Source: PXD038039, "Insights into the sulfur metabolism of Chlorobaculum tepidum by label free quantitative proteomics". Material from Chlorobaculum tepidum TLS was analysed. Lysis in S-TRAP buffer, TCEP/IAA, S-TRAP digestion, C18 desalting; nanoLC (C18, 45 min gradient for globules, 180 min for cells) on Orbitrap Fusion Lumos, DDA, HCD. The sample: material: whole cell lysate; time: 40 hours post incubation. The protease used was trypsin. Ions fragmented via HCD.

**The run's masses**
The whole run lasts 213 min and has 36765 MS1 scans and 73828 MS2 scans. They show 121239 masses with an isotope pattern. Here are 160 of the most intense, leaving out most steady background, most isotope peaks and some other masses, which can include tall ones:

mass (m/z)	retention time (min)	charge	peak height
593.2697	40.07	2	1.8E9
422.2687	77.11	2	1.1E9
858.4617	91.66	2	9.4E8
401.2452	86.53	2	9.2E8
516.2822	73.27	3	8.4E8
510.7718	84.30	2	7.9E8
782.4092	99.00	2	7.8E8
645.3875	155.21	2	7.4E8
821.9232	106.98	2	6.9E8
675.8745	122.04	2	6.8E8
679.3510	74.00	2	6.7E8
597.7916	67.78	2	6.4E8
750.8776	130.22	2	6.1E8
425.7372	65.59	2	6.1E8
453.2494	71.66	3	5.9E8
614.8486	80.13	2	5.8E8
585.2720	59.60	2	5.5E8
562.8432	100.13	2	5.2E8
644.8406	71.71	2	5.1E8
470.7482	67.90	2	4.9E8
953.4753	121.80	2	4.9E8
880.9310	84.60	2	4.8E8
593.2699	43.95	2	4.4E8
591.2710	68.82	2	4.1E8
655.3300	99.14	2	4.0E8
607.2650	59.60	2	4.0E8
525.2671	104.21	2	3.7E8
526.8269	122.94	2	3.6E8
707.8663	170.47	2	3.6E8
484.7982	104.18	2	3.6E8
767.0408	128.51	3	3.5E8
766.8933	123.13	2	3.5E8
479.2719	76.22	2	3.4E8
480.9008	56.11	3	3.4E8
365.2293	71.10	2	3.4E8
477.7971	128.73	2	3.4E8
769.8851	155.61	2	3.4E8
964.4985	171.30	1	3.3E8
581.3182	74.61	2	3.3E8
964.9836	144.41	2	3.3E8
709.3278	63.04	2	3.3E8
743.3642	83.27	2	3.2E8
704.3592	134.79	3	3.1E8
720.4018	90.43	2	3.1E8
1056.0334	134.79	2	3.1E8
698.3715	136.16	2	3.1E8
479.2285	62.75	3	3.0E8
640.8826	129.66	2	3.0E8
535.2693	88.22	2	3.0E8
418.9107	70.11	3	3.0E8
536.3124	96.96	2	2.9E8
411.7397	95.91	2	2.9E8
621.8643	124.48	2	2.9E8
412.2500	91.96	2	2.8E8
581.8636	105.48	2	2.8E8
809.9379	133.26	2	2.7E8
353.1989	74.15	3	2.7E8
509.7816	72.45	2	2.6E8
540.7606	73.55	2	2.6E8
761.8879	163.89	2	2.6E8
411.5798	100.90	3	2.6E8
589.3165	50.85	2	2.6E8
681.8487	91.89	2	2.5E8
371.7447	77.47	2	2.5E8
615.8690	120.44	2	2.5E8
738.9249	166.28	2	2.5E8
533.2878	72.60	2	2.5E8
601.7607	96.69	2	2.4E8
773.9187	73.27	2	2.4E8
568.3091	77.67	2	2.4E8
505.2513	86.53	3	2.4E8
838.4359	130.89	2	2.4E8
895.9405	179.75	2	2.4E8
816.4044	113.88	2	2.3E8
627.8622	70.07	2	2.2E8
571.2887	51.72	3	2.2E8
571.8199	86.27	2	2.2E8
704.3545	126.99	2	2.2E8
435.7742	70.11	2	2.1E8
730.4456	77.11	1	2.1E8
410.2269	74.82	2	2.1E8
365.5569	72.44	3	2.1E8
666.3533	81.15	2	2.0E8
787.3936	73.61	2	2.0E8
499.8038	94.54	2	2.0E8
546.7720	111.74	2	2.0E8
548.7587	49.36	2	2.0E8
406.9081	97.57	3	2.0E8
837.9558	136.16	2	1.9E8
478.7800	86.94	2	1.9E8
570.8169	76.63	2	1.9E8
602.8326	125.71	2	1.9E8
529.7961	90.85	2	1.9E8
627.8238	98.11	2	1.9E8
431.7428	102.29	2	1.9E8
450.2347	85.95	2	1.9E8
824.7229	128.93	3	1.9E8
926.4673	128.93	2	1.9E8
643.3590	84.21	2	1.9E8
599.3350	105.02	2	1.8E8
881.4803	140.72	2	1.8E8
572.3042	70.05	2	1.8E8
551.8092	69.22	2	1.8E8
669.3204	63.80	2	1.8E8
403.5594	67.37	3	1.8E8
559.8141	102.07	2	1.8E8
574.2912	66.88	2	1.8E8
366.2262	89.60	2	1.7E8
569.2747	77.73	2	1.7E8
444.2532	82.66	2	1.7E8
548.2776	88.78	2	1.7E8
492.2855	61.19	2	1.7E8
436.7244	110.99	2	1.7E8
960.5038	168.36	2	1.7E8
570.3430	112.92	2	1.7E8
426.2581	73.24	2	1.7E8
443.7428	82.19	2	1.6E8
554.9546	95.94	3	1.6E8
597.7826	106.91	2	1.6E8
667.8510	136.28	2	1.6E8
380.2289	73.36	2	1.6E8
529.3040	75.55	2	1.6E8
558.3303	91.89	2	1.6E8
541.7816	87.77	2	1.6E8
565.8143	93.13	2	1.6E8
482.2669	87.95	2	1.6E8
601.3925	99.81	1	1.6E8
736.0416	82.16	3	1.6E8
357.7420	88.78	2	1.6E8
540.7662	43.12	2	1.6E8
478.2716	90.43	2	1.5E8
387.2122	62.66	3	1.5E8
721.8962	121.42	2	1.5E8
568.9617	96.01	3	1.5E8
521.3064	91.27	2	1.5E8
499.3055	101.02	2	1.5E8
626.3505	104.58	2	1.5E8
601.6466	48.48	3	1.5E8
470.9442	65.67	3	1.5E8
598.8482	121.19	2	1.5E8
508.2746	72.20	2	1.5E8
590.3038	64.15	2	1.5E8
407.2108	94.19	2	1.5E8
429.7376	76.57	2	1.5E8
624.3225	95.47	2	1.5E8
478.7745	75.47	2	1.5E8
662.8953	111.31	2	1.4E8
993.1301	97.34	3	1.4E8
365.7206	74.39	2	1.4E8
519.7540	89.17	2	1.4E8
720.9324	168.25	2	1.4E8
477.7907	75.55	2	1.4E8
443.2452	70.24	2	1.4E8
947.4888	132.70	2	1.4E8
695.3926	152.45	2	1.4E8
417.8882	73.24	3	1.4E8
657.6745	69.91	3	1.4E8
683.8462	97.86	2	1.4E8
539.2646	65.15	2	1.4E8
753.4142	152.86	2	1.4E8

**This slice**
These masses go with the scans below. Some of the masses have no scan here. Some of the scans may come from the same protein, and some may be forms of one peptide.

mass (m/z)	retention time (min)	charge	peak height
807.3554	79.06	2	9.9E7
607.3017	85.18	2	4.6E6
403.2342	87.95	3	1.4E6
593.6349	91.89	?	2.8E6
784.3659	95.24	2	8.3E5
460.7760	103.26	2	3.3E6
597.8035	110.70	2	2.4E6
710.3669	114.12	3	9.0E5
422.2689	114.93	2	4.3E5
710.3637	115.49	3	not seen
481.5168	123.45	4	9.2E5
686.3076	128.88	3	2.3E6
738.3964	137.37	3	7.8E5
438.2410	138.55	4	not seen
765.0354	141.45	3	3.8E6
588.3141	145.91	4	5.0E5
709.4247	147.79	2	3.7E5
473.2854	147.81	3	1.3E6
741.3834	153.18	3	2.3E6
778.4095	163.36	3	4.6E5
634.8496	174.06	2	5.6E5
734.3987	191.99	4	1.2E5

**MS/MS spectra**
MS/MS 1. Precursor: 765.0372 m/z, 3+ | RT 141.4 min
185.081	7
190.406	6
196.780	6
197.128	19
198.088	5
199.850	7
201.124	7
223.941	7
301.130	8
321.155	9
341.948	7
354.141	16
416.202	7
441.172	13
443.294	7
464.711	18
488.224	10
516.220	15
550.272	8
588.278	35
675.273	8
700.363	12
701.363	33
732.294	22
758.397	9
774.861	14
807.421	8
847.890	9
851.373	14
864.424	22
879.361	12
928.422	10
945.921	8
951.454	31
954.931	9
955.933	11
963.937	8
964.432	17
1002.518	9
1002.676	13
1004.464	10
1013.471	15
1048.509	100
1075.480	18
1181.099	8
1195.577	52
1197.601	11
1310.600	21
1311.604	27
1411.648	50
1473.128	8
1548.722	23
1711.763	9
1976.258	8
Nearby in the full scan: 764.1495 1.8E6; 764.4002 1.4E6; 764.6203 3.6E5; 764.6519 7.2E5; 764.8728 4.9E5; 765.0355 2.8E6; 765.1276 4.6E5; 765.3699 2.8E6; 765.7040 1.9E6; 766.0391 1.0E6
Best match: GLPVGSAYHTDFPSYLSYYR
ID confidence: secure
Fragment matches: [(197.128, "internal PV"), (201.124, "internal LS"), (301.130, "internal YH"), (321.155, "y2-NH3"), (354.141, "internal HTD"), (588.278, "y4"), (701.363, "y5"), (774.861, "y12^2"), (864.424, "y6"), (951.454, "y7"), (954.931, "y16-H2O^2"), (963.937, "y16^2"), (964.432, "y16^2 isotope"), (1004.464, "y17-H2O^2"), (1013.471, "y17^2"), (1048.509, "y8"), (1195.577, "y9"), (1310.600, "y10"), (1311.604, "y10 isotope"), (1411.648, "y11"), (1548.722, "y12"), (1711.763, "y13")]

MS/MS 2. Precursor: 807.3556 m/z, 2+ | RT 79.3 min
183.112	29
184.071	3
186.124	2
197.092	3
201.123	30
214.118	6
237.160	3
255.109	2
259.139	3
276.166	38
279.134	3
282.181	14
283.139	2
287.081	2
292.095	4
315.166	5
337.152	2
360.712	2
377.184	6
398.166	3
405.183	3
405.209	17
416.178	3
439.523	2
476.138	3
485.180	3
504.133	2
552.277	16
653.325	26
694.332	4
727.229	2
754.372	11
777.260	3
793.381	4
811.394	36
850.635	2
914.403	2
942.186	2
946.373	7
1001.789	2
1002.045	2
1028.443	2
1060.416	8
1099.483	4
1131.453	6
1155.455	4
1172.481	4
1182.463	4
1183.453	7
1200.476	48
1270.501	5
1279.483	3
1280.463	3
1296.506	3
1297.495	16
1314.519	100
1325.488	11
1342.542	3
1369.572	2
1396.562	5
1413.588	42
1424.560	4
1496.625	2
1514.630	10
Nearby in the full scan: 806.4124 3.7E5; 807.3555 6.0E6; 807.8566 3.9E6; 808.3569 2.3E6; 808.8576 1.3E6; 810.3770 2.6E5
Best match: not identified

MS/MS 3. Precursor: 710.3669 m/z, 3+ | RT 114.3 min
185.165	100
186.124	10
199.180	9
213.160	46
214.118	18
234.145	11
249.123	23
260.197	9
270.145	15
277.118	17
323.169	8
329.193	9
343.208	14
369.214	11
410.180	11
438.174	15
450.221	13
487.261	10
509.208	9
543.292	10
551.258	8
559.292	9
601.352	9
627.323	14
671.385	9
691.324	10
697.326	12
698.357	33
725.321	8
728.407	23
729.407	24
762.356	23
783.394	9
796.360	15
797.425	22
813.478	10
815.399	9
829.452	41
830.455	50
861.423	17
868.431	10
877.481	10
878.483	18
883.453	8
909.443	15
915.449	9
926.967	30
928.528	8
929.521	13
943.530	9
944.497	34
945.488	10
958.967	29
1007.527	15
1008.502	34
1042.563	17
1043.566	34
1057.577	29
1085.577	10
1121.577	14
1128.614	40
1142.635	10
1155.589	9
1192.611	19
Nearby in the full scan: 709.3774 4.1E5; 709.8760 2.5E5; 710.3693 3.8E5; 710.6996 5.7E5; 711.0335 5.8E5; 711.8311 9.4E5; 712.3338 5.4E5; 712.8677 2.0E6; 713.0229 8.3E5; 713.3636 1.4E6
Best match: IVSSLAGDGHALFVANSM[Oxidation]PAR
ID confidence: secure
Fragment matches: [(185.165, "a2"), (213.160, "b2"), (343.208, "y3"), (369.214, "b4-H2O"), (627.323, "y6-CH4SO"), (691.324, "y6"), (698.357, "y7-CH4SO"), (762.356, "y7"), (783.394, "y16-CH4SO^2"), (797.425, "y8-CH4SO"), (815.399, "y16^2"), (861.423, "y8"), (883.453, "y18-CH4SO^2"), (915.449, "y18^2"), (926.967, "y19-CH4SO^2"), (944.497, "y9-CH4SO"), (958.967, "y19^2"), (1008.502, "b11"), (1057.577, "y10-CH4SO"), (1128.614, "y11-CH4SO"), (1192.611, "y11")]
Probably mixed in: EFVNVTGALSAPGR, charge 2, m/z 709.38; its peaks: b2 277.118, y3 329.193, y5 487.261, y7 671.385, y8 728.407, y9 829.452, y11 1042.563

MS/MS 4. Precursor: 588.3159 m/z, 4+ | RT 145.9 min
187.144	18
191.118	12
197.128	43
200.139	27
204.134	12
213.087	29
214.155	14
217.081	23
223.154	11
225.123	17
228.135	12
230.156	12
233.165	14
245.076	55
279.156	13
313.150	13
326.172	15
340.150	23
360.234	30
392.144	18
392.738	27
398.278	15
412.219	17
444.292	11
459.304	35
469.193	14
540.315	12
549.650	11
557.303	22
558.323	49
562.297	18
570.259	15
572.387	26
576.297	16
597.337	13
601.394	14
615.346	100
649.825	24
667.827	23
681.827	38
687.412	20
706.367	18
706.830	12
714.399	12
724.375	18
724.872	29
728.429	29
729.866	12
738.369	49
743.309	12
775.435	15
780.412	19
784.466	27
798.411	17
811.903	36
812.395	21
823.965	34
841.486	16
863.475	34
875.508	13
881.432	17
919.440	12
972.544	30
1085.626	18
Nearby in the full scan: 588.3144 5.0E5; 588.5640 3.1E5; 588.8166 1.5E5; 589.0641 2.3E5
Best match: QLDEFAPDIVHISTPDIVGRK
ID confidence: probable
Fragment matches: [(214.155, "a2"), (225.123, "b2-NH3"), (230.156, "y4^2"), (326.172, "internal PDI"), (340.150, "b3-NH3"), (360.234, "y3"), (392.144, "internal DEF"), (392.738, "y7^2"), (459.304, "y4"), (469.193, "b4-NH3"), (549.650, "y15^3"), (562.297, "internal PDIVH"), (572.387, "y5"), (687.412, "y6"), (724.375, "b13-H2O^2"), (724.872, "b13-H2O^2 isotope"), (775.435, "y14^2"), (784.466, "y7"), (823.965, "y15^2"), (881.432, "b16-NH3^2"), (972.544, "y9"), (1085.626, "y10")]

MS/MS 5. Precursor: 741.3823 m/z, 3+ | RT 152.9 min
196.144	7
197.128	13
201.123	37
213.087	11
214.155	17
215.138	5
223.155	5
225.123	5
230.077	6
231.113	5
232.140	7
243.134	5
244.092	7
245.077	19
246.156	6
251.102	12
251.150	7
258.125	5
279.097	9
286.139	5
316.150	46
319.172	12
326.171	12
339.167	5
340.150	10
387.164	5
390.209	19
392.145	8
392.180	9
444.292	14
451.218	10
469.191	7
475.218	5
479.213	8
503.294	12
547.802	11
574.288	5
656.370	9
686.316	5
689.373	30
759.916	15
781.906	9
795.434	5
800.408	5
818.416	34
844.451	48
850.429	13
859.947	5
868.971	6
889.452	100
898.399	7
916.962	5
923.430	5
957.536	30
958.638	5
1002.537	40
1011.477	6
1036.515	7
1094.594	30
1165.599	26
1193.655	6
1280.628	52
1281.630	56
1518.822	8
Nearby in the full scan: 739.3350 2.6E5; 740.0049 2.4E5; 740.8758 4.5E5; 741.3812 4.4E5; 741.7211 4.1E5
Compared with scan 4, the neutral mass is about 128.11 Da lighter. Shifted by that mass, divided by the ion's charge: scan 4's y7 to 656.370 (y6 here), y9 to 844.451 (y8 here), y10 to 957.536 (y9 here), y15^2 to 759.916 (y14^2 here).
Best match: QLDEFAPDIVHISTPDIVGR
ID confidence: probable
Fragment matches: [(214.155, "a2"), (225.123, "b2-NH3"), (232.140, "y2"), (286.139, "internal STP"), (326.171, "internal PDI"), (339.167, "b3-H2O"), (340.150, "b3-NH3"), (392.145, "internal DEF"), (444.292, "y4"), (469.191, "b4-NH3"), (547.802, "y10^2"), (656.370, "y6"), (686.316, "b6-H2O"), (759.916, "y14^2"), (795.434, "y15^2"), (844.451, "y8"), (868.971, "y16^2"), (898.399, "b8-H2O"), (957.536, "y9"), (1011.477, "b9-H2O"), (1094.594, "y10"), (1193.655, "y11"), (1518.822, "y14")]
Probably mixed in: TVDYIAEWIASGR, charge 2, m/z 740.88; its peaks: b2 201.123, b3 316.150, y3 319.172, y4 390.209, b4 479.213, y5 503.294, y6 689.373, y7 818.416, y8 889.452, y9 1002.537, y10 1165.599, y11 1280.628

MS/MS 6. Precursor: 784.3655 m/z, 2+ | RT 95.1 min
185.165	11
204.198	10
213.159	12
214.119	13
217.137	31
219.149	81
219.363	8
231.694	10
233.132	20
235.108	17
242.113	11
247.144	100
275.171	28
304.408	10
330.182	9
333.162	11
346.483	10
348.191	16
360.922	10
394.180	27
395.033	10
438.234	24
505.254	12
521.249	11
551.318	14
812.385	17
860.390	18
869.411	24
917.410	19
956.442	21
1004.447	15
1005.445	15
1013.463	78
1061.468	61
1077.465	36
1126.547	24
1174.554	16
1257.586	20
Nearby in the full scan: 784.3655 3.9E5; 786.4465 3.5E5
Best match: FVM[Oxidation]IGSGPEEAQMR
ID confidence: secure
Fragment matches: [(219.149, "a2"), (242.113, "internal SGP"), (247.144, "b2"), (330.182, "b3-CH4SO"), (394.180, "b3"), (505.254, "y4"), (860.390, "y7"), (917.410, "y8"), (1004.447, "y9"), (1005.445, "y9 isotope"), (1061.468, "y10"), (1174.554, "y11"), (1257.586, "y12-CH4SO")]

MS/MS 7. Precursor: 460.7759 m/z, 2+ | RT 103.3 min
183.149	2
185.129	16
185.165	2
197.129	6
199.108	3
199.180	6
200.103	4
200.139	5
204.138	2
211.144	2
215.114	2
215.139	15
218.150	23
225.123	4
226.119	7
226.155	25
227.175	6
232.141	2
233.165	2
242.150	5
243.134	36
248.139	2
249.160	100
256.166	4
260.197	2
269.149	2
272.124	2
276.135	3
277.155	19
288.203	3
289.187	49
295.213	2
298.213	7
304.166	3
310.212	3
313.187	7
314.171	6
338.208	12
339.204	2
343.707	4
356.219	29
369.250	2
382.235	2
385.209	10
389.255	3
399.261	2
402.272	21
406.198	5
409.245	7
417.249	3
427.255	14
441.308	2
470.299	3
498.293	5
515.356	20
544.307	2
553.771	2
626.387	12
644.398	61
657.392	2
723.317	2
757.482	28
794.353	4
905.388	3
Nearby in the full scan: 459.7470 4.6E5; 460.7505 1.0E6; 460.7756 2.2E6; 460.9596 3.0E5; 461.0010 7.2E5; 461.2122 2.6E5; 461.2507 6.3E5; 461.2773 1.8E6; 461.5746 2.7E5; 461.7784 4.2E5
Best match: YLELIAAK
ID confidence: secure
Fragment matches: [(185.129, "internal IA"), (199.180, "internal LI-CO"), (200.139, "y2-H2O"), (215.139, "internal LE-CO"), (218.150, "y2"), (225.123, "internal LE-H2O"), (227.175, "internal LI"), (243.134, "internal LE"), (249.160, "a2"), (256.166, "internal IAA"), (277.155, "b2"), (289.187, "y3"), (298.213, "internal LIA"), (338.208, "internal LEL-H2O"), (356.219, "internal LEL"), (369.250, "internal LIAA"), (402.272, "y4"), (406.198, "b3"), (427.255, "internal ELIA"), (515.356, "y5"), (626.387, "y6-H2O"), (644.398, "y6"), (757.482, "y7")]

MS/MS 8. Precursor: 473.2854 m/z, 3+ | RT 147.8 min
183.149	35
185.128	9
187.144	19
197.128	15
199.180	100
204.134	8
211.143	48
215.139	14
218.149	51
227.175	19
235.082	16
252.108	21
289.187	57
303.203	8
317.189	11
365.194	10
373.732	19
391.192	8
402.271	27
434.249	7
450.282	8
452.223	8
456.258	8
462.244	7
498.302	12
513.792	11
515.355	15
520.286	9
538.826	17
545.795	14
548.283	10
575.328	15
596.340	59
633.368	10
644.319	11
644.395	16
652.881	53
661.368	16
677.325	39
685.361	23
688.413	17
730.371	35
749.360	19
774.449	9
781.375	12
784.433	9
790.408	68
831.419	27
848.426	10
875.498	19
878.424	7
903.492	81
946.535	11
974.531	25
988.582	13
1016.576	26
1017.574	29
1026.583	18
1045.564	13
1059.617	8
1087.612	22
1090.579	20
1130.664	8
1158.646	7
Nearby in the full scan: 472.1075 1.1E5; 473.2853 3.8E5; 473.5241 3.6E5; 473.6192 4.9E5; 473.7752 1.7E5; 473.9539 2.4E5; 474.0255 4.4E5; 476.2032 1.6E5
Relative to scan 7, the neutral mass is about 497.30 Da heavier. Shared peaks include that scan's y2, y3, y4, y5 and y6. Moved by the same mass: that scan's b2 to 774.449 (b6 here), b3 to 903.492 (b7 here).
Best match: LIDRYLELIAAK
ID confidence: secure
Fragment matches: [(185.128, "internal IA"), (199.180, "a2"), (218.149, "y2"), (227.175, "b2"), (289.187, "y3"), (402.271, "y4"), (498.302, "b4"), (515.355, "y5"), (538.826, "y9^2"), (548.283, "internal IDRY"), (596.340, "y10^2"), (633.368, "a5"), (644.395, "y6"), (652.881, "y11^2"), (661.368, "b5"), (774.449, "b6"), (875.498, "a7"), (903.492, "b7"), (988.582, "a8"), (1016.576, "b8"), (1017.574, "b8 isotope"), (1059.617, "y9-NH3")]
Probably mixed in: ILNHPLIPLVHHGM[Oxidation]VGK, charge 4, m/z 473.52; its peaks: y2 204.134, y3 303.203, b5 575.328, y6 644.319, b6 688.413, y7 781.375, y10 1090.579

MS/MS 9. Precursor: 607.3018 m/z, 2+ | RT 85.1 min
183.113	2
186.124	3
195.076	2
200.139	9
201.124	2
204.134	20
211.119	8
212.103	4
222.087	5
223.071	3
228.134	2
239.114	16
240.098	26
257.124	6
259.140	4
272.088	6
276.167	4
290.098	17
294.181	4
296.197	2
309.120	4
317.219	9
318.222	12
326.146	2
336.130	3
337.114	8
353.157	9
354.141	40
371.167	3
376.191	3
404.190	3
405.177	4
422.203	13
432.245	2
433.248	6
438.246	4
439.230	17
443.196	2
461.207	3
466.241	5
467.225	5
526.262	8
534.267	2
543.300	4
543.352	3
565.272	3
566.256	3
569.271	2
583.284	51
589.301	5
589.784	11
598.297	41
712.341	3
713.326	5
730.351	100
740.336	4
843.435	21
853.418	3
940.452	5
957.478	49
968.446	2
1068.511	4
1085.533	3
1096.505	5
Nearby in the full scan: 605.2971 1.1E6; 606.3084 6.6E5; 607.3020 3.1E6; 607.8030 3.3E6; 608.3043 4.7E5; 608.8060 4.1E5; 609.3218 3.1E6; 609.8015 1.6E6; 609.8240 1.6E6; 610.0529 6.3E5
Best match: QQNIFGSYTR
ID confidence: secure
Fragment matches: [(200.139, "internal NI-CO"), (228.134, "internal NI"), (239.114, "b2-H2O"), (240.098, "b2-NH3"), (257.124, "b2"), (259.140, "y2-NH3"), (276.167, "y2"), (353.157, "b3-H2O"), (354.141, "b3-NH3"), (371.167, "b3"), (422.203, "y3-NH3"), (439.230, "y3"), (466.241, "b4-H2O"), (467.225, "b4-NH3"), (526.262, "y4"), (534.267, "y9-H2O^2"), (565.272, "y5-H2O"), (566.256, "y5-NH3"), (583.284, "y5"), (598.297, "precursor-H2O^2"), (712.341, "y6-H2O"), (713.326, "y6-NH3"), (730.351, "y6"), (843.435, "y7"), (940.452, "y8-NH3"), (957.478, "y8"), (1068.511, "y9-NH3"), (1085.533, "y9")]

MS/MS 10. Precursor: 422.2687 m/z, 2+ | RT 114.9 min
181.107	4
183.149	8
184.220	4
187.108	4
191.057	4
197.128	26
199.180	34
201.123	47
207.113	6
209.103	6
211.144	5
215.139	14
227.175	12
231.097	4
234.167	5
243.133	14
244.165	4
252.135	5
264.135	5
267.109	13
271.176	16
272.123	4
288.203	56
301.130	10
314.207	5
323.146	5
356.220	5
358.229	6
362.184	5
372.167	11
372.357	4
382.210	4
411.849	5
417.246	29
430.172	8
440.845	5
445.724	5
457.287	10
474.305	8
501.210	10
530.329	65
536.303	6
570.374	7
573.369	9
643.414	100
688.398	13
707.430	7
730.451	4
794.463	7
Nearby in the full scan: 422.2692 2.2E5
Best match: SLIIEIR
ID confidence: probable
Fragment matches: [(199.180, "internal LI-CO"), (201.123, "b2"), (215.139, "internal IE-CO"), (227.175, "internal LI"), (243.133, "internal IE"), (271.176, "y2-NH3"), (288.203, "y2"), (314.207, "b3"), (356.220, "internal IIE"), (417.246, "y3"), (530.329, "y4"), (643.414, "y5")]

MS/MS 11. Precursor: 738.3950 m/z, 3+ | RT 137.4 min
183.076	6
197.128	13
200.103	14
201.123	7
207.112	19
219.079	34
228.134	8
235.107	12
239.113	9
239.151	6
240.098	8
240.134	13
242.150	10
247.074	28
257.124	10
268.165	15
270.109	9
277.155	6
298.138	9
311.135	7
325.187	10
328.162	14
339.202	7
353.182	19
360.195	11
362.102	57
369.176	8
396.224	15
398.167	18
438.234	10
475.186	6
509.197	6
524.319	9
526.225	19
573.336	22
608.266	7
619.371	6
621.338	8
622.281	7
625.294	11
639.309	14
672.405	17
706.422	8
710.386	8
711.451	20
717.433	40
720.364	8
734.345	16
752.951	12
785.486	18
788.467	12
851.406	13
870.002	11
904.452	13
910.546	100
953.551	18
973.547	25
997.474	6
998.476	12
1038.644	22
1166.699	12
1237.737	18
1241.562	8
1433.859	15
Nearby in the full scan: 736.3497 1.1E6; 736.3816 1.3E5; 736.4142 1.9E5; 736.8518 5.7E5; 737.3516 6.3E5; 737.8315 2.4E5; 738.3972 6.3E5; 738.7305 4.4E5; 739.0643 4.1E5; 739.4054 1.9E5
Best match: DMDLYAAPVAQKPLQVALNR
ID confidence: secure
Fragment matches: [(219.079, "a2"), (240.134, "internal AAP"), (247.074, "b2"), (268.165, "internal APV"), (339.202, "internal PLQ"), (362.102, "b3"), (396.224, "internal PVAQ"), (475.186, "b4"), (524.319, "internal PVAQK"), (619.371, "y11^2"), (717.433, "y13^2"), (752.951, "y14^2"), (788.467, "y15^2"), (870.002, "y16^2"), (910.546, "y8"), (1038.644, "y9"), (1166.699, "y10"), (1237.737, "y11"), (1433.859, "y13")]
Probably mixed in: LNEM[Oxidation]GMLVGEIVR, charge 2, m/z 738.88; its peaks: b2 228.134, y5 573.336, y6 672.405, y7 785.486, y9 973.547

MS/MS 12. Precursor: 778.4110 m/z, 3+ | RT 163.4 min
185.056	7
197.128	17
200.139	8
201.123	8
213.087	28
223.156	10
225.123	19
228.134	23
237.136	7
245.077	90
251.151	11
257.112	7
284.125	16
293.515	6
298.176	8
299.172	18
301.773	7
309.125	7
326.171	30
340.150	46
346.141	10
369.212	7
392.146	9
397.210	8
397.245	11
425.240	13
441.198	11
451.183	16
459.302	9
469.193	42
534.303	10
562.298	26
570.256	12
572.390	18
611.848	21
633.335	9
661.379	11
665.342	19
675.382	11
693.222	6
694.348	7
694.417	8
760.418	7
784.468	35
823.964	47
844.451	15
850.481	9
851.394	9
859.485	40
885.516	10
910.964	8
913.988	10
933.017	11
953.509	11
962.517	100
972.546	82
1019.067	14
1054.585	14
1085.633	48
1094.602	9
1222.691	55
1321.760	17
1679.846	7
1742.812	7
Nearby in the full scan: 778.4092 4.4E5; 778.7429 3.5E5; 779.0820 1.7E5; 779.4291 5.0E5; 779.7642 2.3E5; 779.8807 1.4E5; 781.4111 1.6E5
Relative to scan 4, the neutral mass is about 17.02 Da lighter. Shared peaks include that scan's y4, y5, y7, y9, y10 and y15^2.
Best match: [Gln->pyro-Glu]-QLDEFAPDIVHISTPDIVGRK
ID confidence: secure
Fragment matches: [(197.128, "a2"), (201.123, "internal IS"), (213.087, "internal PD"), (223.156, "internal HI-CO"), (225.123, "b2"), (237.136, "internal VH"), (245.077, "internal DE"), (251.151, "internal HI"), (284.125, "internal APD"), (326.171, "internal PDI"), (340.150, "b3"), (392.146, "internal DEF"), (397.210, "internal APDI"), (425.240, "internal PDIV"), (441.198, "a4"), (451.183, "b4-H2O"), (459.302, "y4"), (469.193, "b4"), (562.298, "internal PDIVH"), (572.390, "y5"), (611.848, "y11^2"), (661.379, "y12^2"), (675.382, "internal PDIVHI"), (784.468, "y7"), (823.964, "y15^2"), (850.481, "y16-H2O^2"), (859.485, "y16^2"), (885.516, "y8"), (933.017, "y17^2"), (972.546, "y9"), (1085.633, "y10"), (1222.691, "y11"), (1321.760, "y12")]

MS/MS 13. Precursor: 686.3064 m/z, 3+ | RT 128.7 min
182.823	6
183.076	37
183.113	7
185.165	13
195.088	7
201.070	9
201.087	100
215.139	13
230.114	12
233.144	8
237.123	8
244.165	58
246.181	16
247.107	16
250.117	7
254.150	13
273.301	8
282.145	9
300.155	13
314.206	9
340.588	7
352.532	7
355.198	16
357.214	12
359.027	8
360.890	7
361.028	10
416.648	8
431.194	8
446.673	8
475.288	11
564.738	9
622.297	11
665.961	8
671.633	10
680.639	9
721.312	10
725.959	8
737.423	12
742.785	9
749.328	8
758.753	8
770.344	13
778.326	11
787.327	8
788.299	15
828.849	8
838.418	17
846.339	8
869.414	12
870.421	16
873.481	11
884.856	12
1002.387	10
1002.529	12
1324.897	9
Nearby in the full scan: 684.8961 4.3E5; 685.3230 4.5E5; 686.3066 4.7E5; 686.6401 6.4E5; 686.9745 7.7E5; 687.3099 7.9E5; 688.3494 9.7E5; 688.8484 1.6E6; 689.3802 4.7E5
Best match: no reliable match

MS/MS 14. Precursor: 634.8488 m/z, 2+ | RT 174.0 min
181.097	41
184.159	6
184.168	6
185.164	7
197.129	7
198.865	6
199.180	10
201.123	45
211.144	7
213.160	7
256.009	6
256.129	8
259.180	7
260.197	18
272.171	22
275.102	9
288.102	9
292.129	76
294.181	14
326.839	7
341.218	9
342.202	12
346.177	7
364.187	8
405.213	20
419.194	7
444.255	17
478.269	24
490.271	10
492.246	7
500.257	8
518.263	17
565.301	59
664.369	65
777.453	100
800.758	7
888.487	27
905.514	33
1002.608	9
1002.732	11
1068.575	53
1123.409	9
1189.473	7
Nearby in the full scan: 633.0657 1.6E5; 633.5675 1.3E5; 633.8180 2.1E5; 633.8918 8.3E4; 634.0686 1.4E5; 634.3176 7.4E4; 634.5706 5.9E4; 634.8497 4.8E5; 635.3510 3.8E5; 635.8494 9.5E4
Best match: SIYQLVSSMIK
ID confidence: secure
Fragment matches: [(185.164, "internal LV-CO"), (201.123, "b2"), (213.160, "internal LV"), (260.197, "y2"), (292.129, "internal YQ"), (341.218, "internal QLV"), (346.177, "b3-H2O"), (364.187, "b3"), (405.213, "internal IYQ"), (419.194, "internal SSMI"), (444.255, "y8-H2O^2"), (478.269, "y4"), (492.246, "b4"), (565.301, "y5"), (664.369, "y6"), (777.453, "y7"), (888.487, "y8-NH3"), (905.514, "y8"), (1068.575, "y9")]

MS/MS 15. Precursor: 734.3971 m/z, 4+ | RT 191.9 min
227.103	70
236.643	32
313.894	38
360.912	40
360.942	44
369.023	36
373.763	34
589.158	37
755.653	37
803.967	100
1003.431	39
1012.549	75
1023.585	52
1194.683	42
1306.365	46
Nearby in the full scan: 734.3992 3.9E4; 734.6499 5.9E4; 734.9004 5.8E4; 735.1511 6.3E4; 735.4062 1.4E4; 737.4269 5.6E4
Best match: WSFELPEPGIATPLASLLSTVDHAVRK
ID confidence: uncertain
Fragment matches: [(803.967, "y15^2"), (1012.549, "y9"), (1023.585, "y20^2")]

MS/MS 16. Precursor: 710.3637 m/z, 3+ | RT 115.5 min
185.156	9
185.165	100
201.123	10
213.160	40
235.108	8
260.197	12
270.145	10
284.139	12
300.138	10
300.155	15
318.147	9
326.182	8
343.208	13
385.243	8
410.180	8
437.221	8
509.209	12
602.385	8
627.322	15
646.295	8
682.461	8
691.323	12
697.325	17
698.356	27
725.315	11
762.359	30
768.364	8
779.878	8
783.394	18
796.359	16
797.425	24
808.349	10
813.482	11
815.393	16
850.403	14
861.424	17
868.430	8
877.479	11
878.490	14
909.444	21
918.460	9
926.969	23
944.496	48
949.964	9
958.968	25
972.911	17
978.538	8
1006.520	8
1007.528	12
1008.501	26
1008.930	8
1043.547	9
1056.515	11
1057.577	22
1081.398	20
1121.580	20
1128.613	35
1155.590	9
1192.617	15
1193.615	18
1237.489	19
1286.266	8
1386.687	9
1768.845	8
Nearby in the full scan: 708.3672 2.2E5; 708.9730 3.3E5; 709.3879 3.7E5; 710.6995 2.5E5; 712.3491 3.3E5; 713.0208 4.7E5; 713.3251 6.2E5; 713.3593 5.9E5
The same precursor as scan 3. Shared peaks include that scan's b11, y3, y6, y7, y8, y11, y16^2 and y19^2.
Best match: IVSSLAGDGHALFVANSM[Oxidation]PAR
ID confidence: secure
Fragment matches: [(185.165, "a2"), (213.160, "b2"), (326.182, "y3-NH3"), (343.208, "y3"), (627.322, "y6-CH4SO"), (691.323, "y6"), (698.356, "y7-CH4SO"), (762.359, "y7"), (779.878, "y15^2"), (783.394, "y16-CH4SO^2"), (797.425, "y8-CH4SO"), (815.393, "y16^2"), (861.424, "y8"), (926.969, "y19-CH4SO^2"), (944.496, "y9-CH4SO"), (949.964, "y19-H2O^2"), (958.968, "y19^2"), (1008.501, "b11"), (1057.577, "y10-CH4SO"), (1121.580, "b12"), (1128.613, "y11-CH4SO"), (1192.617, "y11"), (1193.615, "y11 isotope"), (1386.687, "y13"), (1768.845, "b18-H2O")]

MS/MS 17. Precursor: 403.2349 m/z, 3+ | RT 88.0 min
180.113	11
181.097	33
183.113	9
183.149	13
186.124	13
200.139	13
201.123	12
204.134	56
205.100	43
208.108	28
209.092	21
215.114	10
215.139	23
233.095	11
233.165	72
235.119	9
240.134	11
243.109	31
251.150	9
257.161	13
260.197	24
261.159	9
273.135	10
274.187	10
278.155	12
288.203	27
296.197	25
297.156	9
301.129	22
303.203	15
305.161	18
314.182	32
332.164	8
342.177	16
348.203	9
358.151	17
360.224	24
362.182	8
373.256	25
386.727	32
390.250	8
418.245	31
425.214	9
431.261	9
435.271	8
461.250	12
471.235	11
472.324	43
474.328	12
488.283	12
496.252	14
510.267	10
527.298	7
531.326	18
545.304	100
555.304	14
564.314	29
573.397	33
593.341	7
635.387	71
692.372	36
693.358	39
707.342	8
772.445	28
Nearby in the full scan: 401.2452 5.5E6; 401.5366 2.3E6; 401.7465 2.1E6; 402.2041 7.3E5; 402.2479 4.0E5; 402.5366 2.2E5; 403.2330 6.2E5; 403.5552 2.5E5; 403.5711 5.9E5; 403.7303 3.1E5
Best match: QPPLHYVVVR
ID confidence: secure
Fragment matches: [(208.108, "b2-H2O"), (209.092, "b2-NH3"), (257.161, "y2-NH3"), (274.187, "y2"), (278.155, "b5-H2O^2"), (305.161, "b3-H2O"), (348.203, "internal PLH"), (373.256, "y3"), (386.727, "y6^2"), (418.245, "b4-H2O"), (472.324, "y4"), (555.304, "b5-H2O"), (635.387, "y5"), (772.445, "y6")]

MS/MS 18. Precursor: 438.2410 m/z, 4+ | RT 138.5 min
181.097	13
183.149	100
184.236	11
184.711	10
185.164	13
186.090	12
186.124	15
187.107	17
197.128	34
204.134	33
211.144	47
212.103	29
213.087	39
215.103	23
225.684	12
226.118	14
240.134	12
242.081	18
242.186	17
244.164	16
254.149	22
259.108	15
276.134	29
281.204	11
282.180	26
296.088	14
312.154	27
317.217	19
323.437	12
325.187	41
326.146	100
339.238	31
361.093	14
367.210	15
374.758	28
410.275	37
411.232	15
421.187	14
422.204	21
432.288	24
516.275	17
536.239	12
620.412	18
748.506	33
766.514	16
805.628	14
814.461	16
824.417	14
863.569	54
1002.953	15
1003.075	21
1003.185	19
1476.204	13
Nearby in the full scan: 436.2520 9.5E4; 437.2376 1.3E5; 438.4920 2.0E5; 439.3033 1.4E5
Best match: FQPDVVIHFGGHVIGK
ID confidence: probable
Fragment matches: [(186.124, "y2-H2O"), (187.107, "y2-NH3"), (204.134, "y2"), (259.108, "b2-NH3"), (276.134, "b2"), (317.217, "y3"), (516.275, "b14^3"), (814.461, "y8")]

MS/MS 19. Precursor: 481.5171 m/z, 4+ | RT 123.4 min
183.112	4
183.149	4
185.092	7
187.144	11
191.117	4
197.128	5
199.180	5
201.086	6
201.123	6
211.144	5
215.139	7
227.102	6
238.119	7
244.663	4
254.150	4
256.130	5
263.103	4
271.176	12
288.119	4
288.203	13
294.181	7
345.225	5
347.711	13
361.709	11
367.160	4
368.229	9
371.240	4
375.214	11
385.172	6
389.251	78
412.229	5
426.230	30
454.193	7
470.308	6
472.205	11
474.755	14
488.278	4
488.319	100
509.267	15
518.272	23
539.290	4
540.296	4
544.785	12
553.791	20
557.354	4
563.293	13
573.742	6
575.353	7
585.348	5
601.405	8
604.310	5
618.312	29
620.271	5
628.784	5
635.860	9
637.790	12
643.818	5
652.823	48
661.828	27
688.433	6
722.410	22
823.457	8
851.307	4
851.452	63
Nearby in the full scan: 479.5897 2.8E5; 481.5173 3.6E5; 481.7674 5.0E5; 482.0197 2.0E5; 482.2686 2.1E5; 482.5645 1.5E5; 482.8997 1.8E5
Best match: FARPLHEPSAESIVTLR
ID confidence: secure
Fragment matches: [(183.112, "internal SI-H2O"), (183.149, "internal PL-CO"), (185.092, "internal PS"), (187.144, "internal TL-CO"), (191.117, "a2"), (197.128, "internal TL-H2O"), (201.086, "internal AE"), (201.123, "internal SI"), (211.144, "internal PL"), (215.139, "internal TL"), (227.102, "internal EP"), (238.119, "internal PSA-H2O"), (244.663, "y4^2"), (256.130, "internal PSA"), (271.176, "y2-NH3"), (288.119, "internal SAE"), (288.203, "y2"), (361.709, "b6^2"), (371.240, "y3-H2O"), (375.214, "b3"), (385.172, "internal EPSA"), (389.251, "y3"), (426.230, "b7^2"), (470.308, "y4-H2O"), (472.205, "internal PSAES"), (474.755, "b8^2"), (488.278, "y9^2"), (488.319, "y4"), (509.267, "b9-H2O^2"), (518.272, "b9^2"), (544.785, "b10-H2O^2"), (553.791, "b10^2"), (557.354, "a5"), (585.348, "b5"), (601.405, "y5"), (618.312, "b11^2"), (652.823, "b12-H2O^2"), (661.828, "b12^2"), (688.433, "y6"), (722.410, "b6"), (823.457, "a7"), (851.452, "b7")]

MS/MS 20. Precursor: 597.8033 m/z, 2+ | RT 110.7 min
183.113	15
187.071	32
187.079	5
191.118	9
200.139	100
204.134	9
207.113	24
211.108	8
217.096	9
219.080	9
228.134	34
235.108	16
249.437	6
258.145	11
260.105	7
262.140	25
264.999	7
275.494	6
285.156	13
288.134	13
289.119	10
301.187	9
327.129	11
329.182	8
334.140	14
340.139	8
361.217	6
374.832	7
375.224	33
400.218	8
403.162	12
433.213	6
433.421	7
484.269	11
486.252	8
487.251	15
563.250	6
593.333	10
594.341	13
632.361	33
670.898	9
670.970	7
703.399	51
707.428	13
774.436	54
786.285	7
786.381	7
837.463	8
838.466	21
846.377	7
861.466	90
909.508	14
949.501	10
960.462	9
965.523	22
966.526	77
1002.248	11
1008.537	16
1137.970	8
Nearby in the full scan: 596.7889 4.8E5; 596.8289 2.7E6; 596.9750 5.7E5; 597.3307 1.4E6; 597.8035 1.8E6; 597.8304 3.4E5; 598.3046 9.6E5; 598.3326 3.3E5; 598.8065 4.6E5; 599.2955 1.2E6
Best match: DAFSAASGIIDK
ID confidence: secure
Fragment matches: [(187.071, "b2"), (258.145, "internal SGI"), (262.140, "y2"), (329.182, "internal ASGI"), (334.140, "b3"), (375.224, "y3"), (403.162, "b4-H2O"), (563.250, "b6"), (632.361, "y6"), (703.399, "y7"), (774.436, "y8"), (861.466, "y9"), (1008.537, "y10")]

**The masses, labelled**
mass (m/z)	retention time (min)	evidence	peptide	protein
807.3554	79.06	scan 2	not assigned	-
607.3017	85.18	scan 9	QQNIFGSYTR	menD
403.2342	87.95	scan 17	QPPLHYVVVR	menD
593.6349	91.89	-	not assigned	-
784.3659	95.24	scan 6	FVM[Oxidation]IGSGPEEAQMR	Glycosyl transferase (Q8KBA7)
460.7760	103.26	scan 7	YLELIAAK	Glycosyl transferase (Q8KBA7)
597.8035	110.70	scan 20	DAFSAASGIIDK	menD
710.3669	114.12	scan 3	IVSSLAGDGHALFVANSM[Oxidation]PAR	menD
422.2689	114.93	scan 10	SLIIEIR	menD
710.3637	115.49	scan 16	IVSSLAGDGHALFVANSM[Oxidation]PAR	menD
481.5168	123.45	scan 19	FARPLHEPSAESIVTLR	menD
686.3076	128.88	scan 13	not assigned	-
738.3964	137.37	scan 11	DMDLYAAPVAQKPLQVALNR	menD
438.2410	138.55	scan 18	FQPDVVIHFGGHVIGK	menD
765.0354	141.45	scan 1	GLPVGSAYHTDFPSYLSYYR	Glycosyl transferase (Q8KBA7)
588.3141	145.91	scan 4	QLDEFAPDIVHISTPDIVGRK	Glycosyl transferase (Q8KBA7)
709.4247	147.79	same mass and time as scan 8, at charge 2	LIDRYLELIAAK	Glycosyl transferase (Q8KBA7)
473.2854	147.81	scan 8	LIDRYLELIAAK	Glycosyl transferase (Q8KBA7)
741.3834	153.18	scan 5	QLDEFAPDIVHISTPDIVGR	Glycosyl transferase (Q8KBA7)
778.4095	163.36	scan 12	[Gln->pyro-Glu]-QLDEFAPDIVHISTPDIVGRK	Glycosyl transferase (Q8KBA7)
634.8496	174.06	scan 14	SIYQLVSSMIK	Glycosyl transferase (Q8KBA7)
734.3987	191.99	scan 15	WSFELPEPGIATPLASLLSTVDHAVRK (uncertain)	menD, if the peptide is right

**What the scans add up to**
- Scans 1, 4, 5, 6, 7, 8, 12 and 14: 7 peptides of Glycosyl transferase (CT1882, Q8KBA7). These scans cover residues 20-30, 78-98, 107-126, 233-246 and 362-373 of its 376 residues.
- Scans 3, 9, 10, 11, 16, 17, 18, 19 and 20: 8 peptides of 2-succinyl-5-enolpyruvyl-6-hydroxy-3-cyclohexene-1-carboxylate synthase (menD, Q8KBE8). These scans cover residues 122-131, 205-221, 287-302, 311-320, 361-372, 389-429 and 548-554 of its 582 residues. Scan 15 may belong here too.